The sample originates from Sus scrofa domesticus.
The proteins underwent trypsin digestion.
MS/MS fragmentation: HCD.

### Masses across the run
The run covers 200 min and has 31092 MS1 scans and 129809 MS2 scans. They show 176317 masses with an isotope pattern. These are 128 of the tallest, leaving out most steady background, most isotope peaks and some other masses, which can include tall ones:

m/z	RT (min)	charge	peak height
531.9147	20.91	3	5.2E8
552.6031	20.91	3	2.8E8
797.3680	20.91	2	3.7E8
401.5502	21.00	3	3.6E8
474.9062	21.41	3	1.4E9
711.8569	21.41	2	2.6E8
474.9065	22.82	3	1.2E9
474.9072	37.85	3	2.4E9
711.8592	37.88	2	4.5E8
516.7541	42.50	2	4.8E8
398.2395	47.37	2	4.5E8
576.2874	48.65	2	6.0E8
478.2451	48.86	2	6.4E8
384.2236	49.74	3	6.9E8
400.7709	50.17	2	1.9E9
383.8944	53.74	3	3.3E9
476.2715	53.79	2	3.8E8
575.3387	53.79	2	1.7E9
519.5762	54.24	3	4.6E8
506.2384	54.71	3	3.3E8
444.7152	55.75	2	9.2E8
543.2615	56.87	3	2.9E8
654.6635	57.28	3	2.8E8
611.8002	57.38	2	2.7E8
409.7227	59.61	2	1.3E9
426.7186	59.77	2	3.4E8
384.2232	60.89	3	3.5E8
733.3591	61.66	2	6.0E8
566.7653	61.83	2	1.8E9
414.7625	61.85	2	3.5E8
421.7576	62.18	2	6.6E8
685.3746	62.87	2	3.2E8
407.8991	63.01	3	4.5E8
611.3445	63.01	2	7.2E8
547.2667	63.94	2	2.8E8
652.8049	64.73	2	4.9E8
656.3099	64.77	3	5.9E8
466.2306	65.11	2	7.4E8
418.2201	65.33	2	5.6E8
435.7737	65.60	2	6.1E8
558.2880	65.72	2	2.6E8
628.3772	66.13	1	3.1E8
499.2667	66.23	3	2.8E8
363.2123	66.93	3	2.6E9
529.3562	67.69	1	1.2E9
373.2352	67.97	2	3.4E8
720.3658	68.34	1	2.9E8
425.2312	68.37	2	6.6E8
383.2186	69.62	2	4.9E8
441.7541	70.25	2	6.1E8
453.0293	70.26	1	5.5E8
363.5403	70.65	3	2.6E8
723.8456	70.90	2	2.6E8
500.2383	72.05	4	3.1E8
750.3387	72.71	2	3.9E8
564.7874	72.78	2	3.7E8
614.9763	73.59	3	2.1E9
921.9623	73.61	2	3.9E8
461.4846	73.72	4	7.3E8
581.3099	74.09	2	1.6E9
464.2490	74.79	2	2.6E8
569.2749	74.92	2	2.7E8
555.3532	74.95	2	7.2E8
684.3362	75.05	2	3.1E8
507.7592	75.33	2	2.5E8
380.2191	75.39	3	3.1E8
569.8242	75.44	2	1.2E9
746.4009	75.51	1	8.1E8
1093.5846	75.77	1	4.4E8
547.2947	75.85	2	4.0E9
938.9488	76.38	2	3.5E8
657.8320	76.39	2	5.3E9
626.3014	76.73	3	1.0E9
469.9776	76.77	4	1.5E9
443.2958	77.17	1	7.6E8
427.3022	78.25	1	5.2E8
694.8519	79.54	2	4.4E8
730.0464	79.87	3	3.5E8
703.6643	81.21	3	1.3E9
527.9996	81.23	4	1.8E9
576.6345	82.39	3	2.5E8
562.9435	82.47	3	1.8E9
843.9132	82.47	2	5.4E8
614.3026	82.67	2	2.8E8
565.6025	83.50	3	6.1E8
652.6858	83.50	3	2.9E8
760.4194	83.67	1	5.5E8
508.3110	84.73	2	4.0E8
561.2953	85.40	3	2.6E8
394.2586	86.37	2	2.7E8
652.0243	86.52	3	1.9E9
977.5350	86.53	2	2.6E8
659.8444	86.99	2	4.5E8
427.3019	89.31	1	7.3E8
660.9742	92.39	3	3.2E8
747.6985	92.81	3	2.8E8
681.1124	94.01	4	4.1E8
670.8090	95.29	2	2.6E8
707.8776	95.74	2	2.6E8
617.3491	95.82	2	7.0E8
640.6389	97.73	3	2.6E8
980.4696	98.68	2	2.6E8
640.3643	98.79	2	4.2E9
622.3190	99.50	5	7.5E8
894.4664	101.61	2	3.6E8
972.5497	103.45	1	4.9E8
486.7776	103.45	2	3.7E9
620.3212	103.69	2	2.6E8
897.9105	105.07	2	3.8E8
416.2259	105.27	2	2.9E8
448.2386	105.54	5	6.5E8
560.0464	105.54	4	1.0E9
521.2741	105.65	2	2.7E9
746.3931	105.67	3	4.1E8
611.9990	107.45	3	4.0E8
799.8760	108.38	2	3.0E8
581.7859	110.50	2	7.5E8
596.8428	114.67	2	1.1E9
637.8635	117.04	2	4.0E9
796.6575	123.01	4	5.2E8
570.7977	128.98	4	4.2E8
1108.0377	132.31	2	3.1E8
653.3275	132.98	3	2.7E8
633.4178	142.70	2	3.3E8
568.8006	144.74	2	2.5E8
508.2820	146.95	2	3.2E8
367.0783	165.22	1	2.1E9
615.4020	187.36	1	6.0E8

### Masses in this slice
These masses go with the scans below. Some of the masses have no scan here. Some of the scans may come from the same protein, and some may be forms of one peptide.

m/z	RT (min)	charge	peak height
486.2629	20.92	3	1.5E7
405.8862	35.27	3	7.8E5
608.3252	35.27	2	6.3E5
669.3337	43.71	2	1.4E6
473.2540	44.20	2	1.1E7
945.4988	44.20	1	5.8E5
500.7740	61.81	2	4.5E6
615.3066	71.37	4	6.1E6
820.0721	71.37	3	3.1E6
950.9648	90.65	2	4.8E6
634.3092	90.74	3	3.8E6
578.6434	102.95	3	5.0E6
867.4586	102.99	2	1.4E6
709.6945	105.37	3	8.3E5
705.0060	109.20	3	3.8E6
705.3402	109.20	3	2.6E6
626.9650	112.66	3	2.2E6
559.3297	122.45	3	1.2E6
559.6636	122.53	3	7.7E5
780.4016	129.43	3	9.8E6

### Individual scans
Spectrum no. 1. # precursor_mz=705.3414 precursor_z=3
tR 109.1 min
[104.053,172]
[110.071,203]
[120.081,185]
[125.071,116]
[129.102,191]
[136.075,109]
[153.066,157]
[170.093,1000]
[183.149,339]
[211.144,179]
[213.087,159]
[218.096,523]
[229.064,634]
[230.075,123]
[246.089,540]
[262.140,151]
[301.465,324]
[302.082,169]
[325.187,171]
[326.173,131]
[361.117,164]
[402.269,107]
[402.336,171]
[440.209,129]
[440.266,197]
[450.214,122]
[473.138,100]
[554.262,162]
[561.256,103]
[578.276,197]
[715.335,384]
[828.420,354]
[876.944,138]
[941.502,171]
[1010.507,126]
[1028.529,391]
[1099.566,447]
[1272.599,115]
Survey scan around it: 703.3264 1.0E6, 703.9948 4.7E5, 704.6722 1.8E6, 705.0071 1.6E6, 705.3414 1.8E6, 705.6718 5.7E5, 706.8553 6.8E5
Peptide call: NMDPLNDNVASLLHQSTDK isolated at M+2, probability 0.85; else NMDPLN[+0.9840]DNVASLLHQSTDK isolated at M+1, probability 0.05; else NMDPLNDN[+0.9840]VASLLHQSTDK isolated at M+1, probability 0.05
From: a variant or close relative of Myosin-9 (A0A480TAH1)
Explained peaks (top candidate): y2 = 262.14 | y4 = 450.21 | y5 = 578.28 | y6 = 715.34 | y7 = 828.42 | y8 = 941.50 | y9 = 1028.53 | y10 = 1099.57 | b2 = 246.09 | b3 = 361.12 | y1-H2O = 129.10 | y5-NH3 = 561.26 | y9-H2O = 1010.51 | b2-NH3 = 229.06 | a2 = 218.10 | internal-PL-CO = 183.15 | internal-PL = 211.14 | internal-DP = 213.09 | internal-ND = 230.08 | internal-PLN = 325.19 | internal-DPL = 326.17 | immonium M = 104.05 | immonium H = 110.07

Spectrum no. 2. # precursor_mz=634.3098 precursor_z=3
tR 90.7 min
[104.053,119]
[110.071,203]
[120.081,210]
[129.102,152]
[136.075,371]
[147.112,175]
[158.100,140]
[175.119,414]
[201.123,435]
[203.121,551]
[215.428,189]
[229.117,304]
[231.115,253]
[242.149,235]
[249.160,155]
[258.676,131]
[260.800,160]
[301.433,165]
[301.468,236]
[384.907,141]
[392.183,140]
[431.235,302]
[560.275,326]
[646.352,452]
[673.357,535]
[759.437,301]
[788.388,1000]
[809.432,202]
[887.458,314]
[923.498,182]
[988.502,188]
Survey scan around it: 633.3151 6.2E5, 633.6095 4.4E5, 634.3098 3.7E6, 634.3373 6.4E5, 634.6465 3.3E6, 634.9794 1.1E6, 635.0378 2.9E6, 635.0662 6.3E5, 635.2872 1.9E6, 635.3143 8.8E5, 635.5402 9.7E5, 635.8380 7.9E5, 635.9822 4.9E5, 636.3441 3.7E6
Peptide call: LQQELDDATVDLEQQR, probability 0.99
From: Myosin-9 (A0A480TAH1)
Explained peaks: y1 = 175.12 | y3 = 431.24 | y4 = 560.28 | y5 = 673.36 | y6 = 788.39 | y7 = 887.46 | y8 = 988.50 | b2 = 242.15

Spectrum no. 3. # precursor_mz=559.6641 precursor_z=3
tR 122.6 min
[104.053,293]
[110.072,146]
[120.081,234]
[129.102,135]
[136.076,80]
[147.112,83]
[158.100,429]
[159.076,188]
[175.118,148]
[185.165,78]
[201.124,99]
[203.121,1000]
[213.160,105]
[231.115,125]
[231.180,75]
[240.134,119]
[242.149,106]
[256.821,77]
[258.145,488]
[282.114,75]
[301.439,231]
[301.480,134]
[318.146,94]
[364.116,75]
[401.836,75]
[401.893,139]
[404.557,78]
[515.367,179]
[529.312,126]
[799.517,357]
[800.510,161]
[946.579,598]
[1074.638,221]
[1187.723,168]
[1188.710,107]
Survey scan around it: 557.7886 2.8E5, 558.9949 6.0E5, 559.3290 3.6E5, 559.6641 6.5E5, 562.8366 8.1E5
Peptide call: MVSAVLQFGNIVLKR isolated at M+2, probability 0.99
From: a variant or close relative of Myosin-9 (A0A480TAH1)
Explained peaks: y1 = 175.12 | y4 = 515.37 | y7 = 799.52 | y8 = 946.58 | y9 = 1074.64 | y10 = 1187.72 | b2 = 231.12 | b3 = 318.15 | y9-NH3(2+) = 529.31 | a2 = 203.12 | internal-SA = 159.08 | internal-VL-CO = 185.17 | internal-VL = 213.16 | internal-VSA-H2O = 240.13 | internal-LQ = 242.15 | internal-VSA = 258.15 | immonium M = 104.05 | immonium F = 120.08

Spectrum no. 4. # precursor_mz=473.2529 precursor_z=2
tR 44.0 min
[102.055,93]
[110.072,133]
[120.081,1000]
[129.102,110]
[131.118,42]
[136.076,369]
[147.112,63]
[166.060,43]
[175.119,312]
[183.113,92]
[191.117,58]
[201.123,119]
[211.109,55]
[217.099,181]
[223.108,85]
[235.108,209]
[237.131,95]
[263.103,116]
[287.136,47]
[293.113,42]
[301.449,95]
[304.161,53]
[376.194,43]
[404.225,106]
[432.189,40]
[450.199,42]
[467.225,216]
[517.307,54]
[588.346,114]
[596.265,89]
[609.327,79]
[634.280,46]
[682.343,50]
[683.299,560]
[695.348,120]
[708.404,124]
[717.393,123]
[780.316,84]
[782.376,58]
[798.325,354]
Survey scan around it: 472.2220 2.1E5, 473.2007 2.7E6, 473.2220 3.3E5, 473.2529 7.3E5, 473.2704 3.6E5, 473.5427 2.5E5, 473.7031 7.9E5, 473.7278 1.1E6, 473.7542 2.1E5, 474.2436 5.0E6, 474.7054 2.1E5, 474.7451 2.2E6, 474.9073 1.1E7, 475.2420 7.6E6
Peptide call: EVEALTQR, probability 0.99
From: Myosin-9 (A0A480TAH1)
Explained peaks: y1 = 175.12 | y3 = 404.23 | y4 = 517.31 | y5 = 588.35 | y6 = 717.39 | b2-H2O = 211.11 | a1 = 102.06 | a2 = 201.12

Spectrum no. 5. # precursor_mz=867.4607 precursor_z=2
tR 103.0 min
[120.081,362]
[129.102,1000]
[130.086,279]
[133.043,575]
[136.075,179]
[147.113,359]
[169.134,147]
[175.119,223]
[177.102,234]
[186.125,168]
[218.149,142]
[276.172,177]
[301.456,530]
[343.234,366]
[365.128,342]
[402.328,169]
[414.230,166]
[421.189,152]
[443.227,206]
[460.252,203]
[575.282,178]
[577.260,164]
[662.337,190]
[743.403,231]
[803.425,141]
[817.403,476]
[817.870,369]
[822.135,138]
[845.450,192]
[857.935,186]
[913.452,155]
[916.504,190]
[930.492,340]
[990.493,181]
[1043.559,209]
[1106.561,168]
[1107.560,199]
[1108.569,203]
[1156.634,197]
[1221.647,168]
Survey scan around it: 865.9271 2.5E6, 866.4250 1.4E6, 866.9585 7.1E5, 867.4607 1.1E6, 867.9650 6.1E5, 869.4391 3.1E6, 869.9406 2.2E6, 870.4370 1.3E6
Peptide call: KFGEDLLLLEDQNAK isolated at M+1, probability 0.99
From: Myosin-9 (A0A480TAH1)
Explained peaks: y1 = 147.11 | y2 = 218.15 | y4 = 460.25 | y5 = 575.28 | y7 = 817.40 | y8 = 930.49 | y9 = 1043.56 | y10 = 1156.63 | b2 = 276.17 | b5 = 577.26 | b7 = 803.43 | b8 = 916.50 | y1-H2O = 129.10 | y1-NH3 = 130.09 | y4-NH3 = 443.23 | y8-NH3 = 913.45 | immonium F = 120.08

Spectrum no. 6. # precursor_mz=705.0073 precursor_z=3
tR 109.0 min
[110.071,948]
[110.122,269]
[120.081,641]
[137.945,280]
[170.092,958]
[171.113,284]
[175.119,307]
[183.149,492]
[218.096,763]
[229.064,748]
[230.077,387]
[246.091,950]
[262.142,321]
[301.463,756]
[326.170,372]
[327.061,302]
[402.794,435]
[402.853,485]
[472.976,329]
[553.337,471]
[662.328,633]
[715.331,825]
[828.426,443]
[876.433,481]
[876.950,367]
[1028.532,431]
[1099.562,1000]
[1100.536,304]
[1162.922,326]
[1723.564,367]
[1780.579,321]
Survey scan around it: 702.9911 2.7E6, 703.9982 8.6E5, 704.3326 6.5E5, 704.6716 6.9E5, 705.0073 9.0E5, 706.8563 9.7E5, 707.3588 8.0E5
Peptide call: NMDPLNDNVASLLHQSTDK isolated at M+1, probability 0.90
From: a variant or close relative of Myosin-9 (A0A480TAH1)
Explained peaks: y2 = 262.14 | y6 = 715.33 | y7 = 828.43 | y9 = 1028.53 | y10 = 1099.56 | y16(2+) = 876.43 | b2 = 246.09 | b2-NH3 = 229.06 | a2 = 218.10 | internal-VA = 171.11 | internal-ND = 230.08 | internal-DPL = 326.17 | immonium H = 110.07

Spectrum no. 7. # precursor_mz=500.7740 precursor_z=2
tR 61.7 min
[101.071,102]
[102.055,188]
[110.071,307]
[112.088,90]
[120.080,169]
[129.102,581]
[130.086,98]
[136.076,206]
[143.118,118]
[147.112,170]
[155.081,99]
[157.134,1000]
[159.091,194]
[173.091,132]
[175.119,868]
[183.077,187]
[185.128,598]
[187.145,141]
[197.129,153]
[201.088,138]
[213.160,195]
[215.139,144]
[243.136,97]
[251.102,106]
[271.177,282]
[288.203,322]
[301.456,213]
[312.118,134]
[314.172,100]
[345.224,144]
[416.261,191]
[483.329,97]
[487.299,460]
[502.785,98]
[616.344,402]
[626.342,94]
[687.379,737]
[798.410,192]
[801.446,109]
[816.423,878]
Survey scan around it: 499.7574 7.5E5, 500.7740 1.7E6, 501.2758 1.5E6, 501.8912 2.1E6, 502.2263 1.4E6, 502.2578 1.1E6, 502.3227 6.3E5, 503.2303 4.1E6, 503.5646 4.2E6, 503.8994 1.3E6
Peptide call: ALEAEAAGLR, probability 0.99
From: Myosin-9 (A0A480TAH1)
Explained peaks: y1 = 175.12 | y2 = 288.20 | y3 = 345.22 | y4 = 416.26 | y5 = 487.30 | y6 = 616.34 | y7 = 687.38 | y8 = 816.42 | b2 = 185.13 | b3 = 314.17 | y2-NH3 = 271.18 | y8-H2O = 798.41 | a2 = 157.13 | internal-EA-CO = 173.09 | internal-EA-H2O = 183.08 | internal-EA = 201.09 | internal-LE-CO = 215.14 | internal-LE = 243.14 | immonium E = 102.06 | immonium R-NH3 = 112.09

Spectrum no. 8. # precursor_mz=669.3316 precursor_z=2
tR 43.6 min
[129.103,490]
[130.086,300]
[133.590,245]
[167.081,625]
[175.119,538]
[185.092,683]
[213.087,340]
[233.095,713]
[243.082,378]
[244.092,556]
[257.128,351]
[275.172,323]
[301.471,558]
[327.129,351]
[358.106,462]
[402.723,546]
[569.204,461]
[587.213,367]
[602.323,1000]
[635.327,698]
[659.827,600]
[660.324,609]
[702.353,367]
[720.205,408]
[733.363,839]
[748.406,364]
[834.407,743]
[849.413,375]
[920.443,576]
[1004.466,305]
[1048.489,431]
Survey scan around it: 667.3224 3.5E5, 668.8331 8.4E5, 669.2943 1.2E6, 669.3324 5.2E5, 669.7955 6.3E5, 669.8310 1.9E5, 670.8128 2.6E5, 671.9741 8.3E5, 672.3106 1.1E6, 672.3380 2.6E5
Peptide call: SSREEIFAQNR isolated at M+1, probability 0.99
From: Myosin-9 (A0A480TAH1)
Explained peaks: y1 = 175.12 | y5 = 635.33 | y6 = 748.41 | b6 = 702.35 | b7 = 849.41 | b8 = 920.44 | b9 = 1048.49 | p-H2O(2+) = 659.83 | p-NH3(2+) = 660.32

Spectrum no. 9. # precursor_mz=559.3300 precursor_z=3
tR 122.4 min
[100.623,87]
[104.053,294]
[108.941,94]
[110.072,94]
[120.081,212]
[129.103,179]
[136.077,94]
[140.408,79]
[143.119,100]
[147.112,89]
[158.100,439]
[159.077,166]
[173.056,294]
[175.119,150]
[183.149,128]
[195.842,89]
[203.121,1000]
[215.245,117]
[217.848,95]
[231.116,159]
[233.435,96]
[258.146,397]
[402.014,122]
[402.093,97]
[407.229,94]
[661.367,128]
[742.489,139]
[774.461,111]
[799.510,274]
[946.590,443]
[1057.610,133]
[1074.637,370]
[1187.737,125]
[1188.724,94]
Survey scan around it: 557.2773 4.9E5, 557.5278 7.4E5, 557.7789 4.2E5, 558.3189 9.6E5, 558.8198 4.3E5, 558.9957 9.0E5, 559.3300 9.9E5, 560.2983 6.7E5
Peptide call: MVSAVLQFGNIVLKR isolated at M+1, probability 0.99
From: a variant or close relative of Myosin-9 (A0A480TAH1)
Explained peaks: y1 = 175.12 | y6 = 742.49 | y7 = 799.51 | y8 = 946.59 | y9 = 1074.64 | y10 = 1187.74 | b2 = 231.12 | y9-NH3 = 1057.61 | a2 = 203.12 | internal-SA = 159.08 | internal-VSA = 258.15 | immonium M = 104.05 | immonium F = 120.08

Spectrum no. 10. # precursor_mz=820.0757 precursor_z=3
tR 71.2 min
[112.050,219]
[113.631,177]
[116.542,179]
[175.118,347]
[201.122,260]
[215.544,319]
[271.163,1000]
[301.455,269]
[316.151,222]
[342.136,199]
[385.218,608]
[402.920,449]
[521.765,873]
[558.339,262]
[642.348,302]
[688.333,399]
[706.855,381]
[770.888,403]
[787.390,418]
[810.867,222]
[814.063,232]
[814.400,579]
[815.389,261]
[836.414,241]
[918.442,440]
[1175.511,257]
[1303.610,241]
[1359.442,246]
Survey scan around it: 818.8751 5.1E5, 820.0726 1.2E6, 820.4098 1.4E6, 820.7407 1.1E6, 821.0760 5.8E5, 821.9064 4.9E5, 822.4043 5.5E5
Peptide call: RRLDVEGSELQEQMVEQQQR, probability 0.99
From: Myosin-9 (A0A480TAH1)
Explained peaks: y1 = 175.12 | y5 = 688.33 | y7 = 918.44 | y10 = 1303.61 | b4(2+) = 271.16 | b6(2+) = 385.22 | b9(2+) = 521.77 | b12(2+) = 706.86 | b13(2+) = 770.89 | b14(2+) = 836.41 | p-H2O(3+) = 814.06 | p-NH3(3+) = 814.40

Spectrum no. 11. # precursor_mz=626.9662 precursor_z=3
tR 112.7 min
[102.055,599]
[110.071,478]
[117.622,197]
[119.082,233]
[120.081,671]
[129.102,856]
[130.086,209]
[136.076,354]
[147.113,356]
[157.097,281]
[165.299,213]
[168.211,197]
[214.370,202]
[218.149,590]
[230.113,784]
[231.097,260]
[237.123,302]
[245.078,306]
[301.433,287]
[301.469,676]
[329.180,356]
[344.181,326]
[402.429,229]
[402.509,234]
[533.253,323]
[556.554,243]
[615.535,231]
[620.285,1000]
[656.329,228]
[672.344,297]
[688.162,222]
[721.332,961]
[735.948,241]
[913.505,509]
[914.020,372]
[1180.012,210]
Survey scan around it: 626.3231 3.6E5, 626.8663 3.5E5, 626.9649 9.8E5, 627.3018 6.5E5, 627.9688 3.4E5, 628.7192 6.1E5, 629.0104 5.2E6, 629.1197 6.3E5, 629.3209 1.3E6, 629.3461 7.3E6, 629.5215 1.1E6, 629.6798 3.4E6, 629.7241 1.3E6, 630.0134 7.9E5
Peptide call: TQVTELEDELTSAEDAK, probability 0.99
From: Myosin-9 (A0A480TAH1)
Explained peaks: y1 = 147.11 | y2 = 218.15 | y5 = 533.25 | y6 = 620.29 | y7 = 721.33 | b2 = 230.11 | b3 = 329.18 | y1-H2O = 129.10 | y1-NH3 = 130.09 | internal-TEL = 344.18 | immonium E = 102.06

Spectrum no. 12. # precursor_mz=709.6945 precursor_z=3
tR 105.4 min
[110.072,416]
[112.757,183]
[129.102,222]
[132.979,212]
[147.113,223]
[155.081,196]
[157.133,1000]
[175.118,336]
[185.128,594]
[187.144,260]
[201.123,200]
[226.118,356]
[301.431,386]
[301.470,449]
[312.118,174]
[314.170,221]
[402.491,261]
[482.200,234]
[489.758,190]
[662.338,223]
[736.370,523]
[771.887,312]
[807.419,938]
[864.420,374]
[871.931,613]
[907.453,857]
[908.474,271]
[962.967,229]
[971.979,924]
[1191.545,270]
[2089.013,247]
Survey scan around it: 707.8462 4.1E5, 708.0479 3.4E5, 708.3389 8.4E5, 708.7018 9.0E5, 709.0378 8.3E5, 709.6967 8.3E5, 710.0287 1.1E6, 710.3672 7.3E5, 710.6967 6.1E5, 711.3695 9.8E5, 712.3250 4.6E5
Against scan 7, this peptide measures about 1126.53 Da heavier. The peaks in common include scan 7's b2, b3 and y1.
Peptide call: ALEAEAAGLREQLEEEAAAR, probability 0.90
From: Myosin-9 (A0A480TAH1)
Explained peaks: y1 = 175.12 | y13(2+) = 736.37 | y14(2+) = 771.89 | y15(2+) = 807.42 | y16(2+) = 871.93 | y17(2+) = 907.45 | y18(2+) = 971.98 | b2 = 185.13 | b3 = 314.17 | y18-H2O(2+) = 962.97 | a2 = 157.13

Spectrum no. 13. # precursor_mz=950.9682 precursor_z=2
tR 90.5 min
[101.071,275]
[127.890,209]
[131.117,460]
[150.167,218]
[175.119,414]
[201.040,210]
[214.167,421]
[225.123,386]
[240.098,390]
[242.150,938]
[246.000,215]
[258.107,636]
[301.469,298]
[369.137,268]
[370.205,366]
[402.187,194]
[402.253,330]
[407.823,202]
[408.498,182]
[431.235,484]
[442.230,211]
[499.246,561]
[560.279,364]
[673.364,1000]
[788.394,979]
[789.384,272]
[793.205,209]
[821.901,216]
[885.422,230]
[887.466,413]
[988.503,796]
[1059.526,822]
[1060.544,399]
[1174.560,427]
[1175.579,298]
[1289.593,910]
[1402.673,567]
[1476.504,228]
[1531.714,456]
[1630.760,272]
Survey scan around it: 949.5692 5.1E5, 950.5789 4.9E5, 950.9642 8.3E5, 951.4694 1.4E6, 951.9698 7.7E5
Same neutral mass as scan 2, in a different charge state and at about the same time. Recurring here: scan 2's b2, y1, y3, y4, y5, y6, y7 and y8.
Peptide call: LQQELDDATVDLEQQR, probability 0.99
From: Myosin-9 (A0A480TAH1)
Explained peaks: y1 = 175.12 | y3 = 431.24 | y4 = 560.28 | y5 = 673.36 | y6 = 788.39 | y7 = 887.47 | y8 = 988.50 | y9 = 1059.53 | y10 = 1174.56 | y11 = 1289.59 | y12 = 1402.67 | y13 = 1531.71 | b2 = 242.15 | b3 = 370.21 | b4 = 499.25 | y15-H2O(2+) = 885.42 | b2-NH3 = 225.12 | internal-QE-H2O = 240.10 | internal-QE = 258.11 | immonium Q = 101.07

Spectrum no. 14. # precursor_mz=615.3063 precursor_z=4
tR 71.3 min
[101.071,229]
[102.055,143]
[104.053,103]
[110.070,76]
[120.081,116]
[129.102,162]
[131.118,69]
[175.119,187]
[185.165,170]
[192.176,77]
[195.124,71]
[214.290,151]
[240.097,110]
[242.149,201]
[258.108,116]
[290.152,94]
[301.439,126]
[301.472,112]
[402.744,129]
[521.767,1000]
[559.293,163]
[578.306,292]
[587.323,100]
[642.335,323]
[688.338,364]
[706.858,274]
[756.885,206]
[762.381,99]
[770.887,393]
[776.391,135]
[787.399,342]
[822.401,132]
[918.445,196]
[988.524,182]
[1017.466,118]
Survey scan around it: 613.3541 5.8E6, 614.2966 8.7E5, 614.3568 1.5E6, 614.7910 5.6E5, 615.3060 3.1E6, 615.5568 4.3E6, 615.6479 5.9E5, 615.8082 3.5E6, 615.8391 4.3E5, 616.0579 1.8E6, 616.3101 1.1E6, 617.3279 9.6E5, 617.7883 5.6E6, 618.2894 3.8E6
Same neutral mass as scan 10, at another charge and at about the same time. The peaks in common include scan 10's b9(2+), b12(2+), b13(2+), y1, y5 and y7.
Peptide call: RRLDVEGSELQEQMVEQQQR, probability 0.90
From: Myosin-9 (A0A480TAH1)
Explained peaks: y1 = 175.12 | y4 = 559.29 | y5 = 688.34 | y6 = 787.40 | y7 = 918.45 | b9(2+) = 521.77 | b10(2+) = 578.31 | b11(2+) = 642.34 | b12(2+) = 706.86 | b13(2+) = 770.89 | b13-NH3(2+) = 762.38 | internal-QE-H2O = 240.10 | internal-LQ = 242.15 | internal-QE = 258.11 | immonium Q = 101.07 | immonium E = 102.06 | immonium M = 104.05

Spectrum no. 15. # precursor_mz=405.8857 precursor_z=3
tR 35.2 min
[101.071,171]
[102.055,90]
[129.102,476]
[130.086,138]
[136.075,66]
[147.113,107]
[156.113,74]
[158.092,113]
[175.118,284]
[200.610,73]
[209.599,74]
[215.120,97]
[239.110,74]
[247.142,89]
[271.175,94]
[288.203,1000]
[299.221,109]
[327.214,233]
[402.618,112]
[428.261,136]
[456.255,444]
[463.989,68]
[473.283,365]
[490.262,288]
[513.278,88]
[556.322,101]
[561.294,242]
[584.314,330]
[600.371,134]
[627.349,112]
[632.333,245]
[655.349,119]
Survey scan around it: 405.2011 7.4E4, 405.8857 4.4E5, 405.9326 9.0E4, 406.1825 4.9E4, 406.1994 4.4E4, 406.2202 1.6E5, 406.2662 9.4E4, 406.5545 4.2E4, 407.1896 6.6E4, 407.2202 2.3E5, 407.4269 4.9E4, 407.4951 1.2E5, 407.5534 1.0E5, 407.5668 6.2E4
Peptide call: RVAEQAASDLR, probability 0.99
From: Myosin-9 (A0A480TAH1)
Explained peaks: y1 = 175.12 | y2 = 288.20 | y4 = 490.26 | y5 = 561.29 | y6 = 632.33 | b3 = 327.21 | b4 = 456.26 | b5 = 584.31 | b6 = 655.35 | y1-NH3 = 158.09 | y2-NH3 = 271.18 | a3 = 299.22 | a4 = 428.26 | a5 = 556.32 | immonium Q = 101.07 | immonium E = 102.06

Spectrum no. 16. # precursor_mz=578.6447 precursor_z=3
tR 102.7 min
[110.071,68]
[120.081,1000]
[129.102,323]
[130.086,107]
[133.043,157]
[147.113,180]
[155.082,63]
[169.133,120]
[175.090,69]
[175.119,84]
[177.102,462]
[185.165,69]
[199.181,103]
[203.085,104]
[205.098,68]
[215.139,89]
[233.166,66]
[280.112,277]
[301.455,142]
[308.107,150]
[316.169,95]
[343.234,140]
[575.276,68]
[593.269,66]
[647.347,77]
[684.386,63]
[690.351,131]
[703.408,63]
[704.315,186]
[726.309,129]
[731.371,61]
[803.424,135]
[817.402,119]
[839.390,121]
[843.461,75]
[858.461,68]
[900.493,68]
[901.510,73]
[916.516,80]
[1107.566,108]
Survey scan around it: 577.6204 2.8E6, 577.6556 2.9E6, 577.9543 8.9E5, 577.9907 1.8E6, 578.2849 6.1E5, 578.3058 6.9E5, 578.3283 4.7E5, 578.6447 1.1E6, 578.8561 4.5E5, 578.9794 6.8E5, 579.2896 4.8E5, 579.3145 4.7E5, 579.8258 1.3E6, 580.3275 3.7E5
Peptide call: KFGEDLLLLEDQNAK isolated at M+1, probability 0.90
From: Myosin-9 (A0A480TAH1)
Explained peaks: y1 = 147.11 | y5 = 575.28 | y6 = 704.32 | y7 = 817.40 | b6 = 690.35 | b7 = 803.42 | b8 = 916.52 | y1-H2O = 129.10 | y1-NH3 = 130.09 | b3-NH3 = 316.17 | immonium F = 120.08

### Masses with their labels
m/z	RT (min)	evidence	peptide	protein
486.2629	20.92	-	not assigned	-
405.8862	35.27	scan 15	RVAEQAASDLR	Myosin-9 (A0A480TAH1)
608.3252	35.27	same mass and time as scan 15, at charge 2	RVAEQAASDLR	Myosin-9 (A0A480TAH1)
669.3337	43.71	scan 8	SSREEIFAQNR isolated at M+1	Myosin-9 (A0A480TAH1)
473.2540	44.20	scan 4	EVEALTQR	Myosin-9 (A0A480TAH1)
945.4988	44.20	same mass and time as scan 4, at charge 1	EVEALTQR	Myosin-9 (A0A480TAH1)
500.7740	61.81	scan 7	ALEAEAAGLR	Myosin-9 (A0A480TAH1)
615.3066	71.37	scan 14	RRLDVEGSELQEQMVEQQQR	Myosin-9 (A0A480TAH1)
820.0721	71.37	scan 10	RRLDVEGSELQEQMVEQQQR	Myosin-9 (A0A480TAH1)
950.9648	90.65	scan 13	LQQELDDATVDLEQQR	Myosin-9 (A0A480TAH1)
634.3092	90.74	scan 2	LQQELDDATVDLEQQR	Myosin-9 (A0A480TAH1)
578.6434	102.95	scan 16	KFGEDLLLLEDQNAK isolated at M+1	Myosin-9 (A0A480TAH1)
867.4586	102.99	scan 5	KFGEDLLLLEDQNAK isolated at M+1	Myosin-9 (A0A480TAH1)
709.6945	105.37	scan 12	ALEAEAAGLREQLEEEAAAR	Myosin-9 (A0A480TAH1)
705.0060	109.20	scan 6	NMDPLNDNVASLLHQSTDK isolated at M+1	a variant or close relative of Myosin-9 (A0A480TAH1)
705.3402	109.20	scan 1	NMDPLNDNVASLLHQSTDK isolated at M+2	a variant or close relative of Myosin-9 (A0A480TAH1)
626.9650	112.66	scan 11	TQVTELEDELTSAEDAK	Myosin-9 (A0A480TAH1)
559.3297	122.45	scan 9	MVSAVLQFGNIVLKR isolated at M+1	a variant or close relative of Myosin-9 (A0A480TAH1)
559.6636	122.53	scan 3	MVSAVLQFGNIVLKR isolated at M+2	a variant or close relative of Myosin-9 (A0A480TAH1)
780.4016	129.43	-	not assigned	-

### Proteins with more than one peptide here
- Scans 1, 2, 3, 4, 5, 6, 7, 8, 9, 10, 11, 12, 13, 14, 15 and 16: 11 peptides of Myosin-9 (A0A480TAH1) or of its close relatives.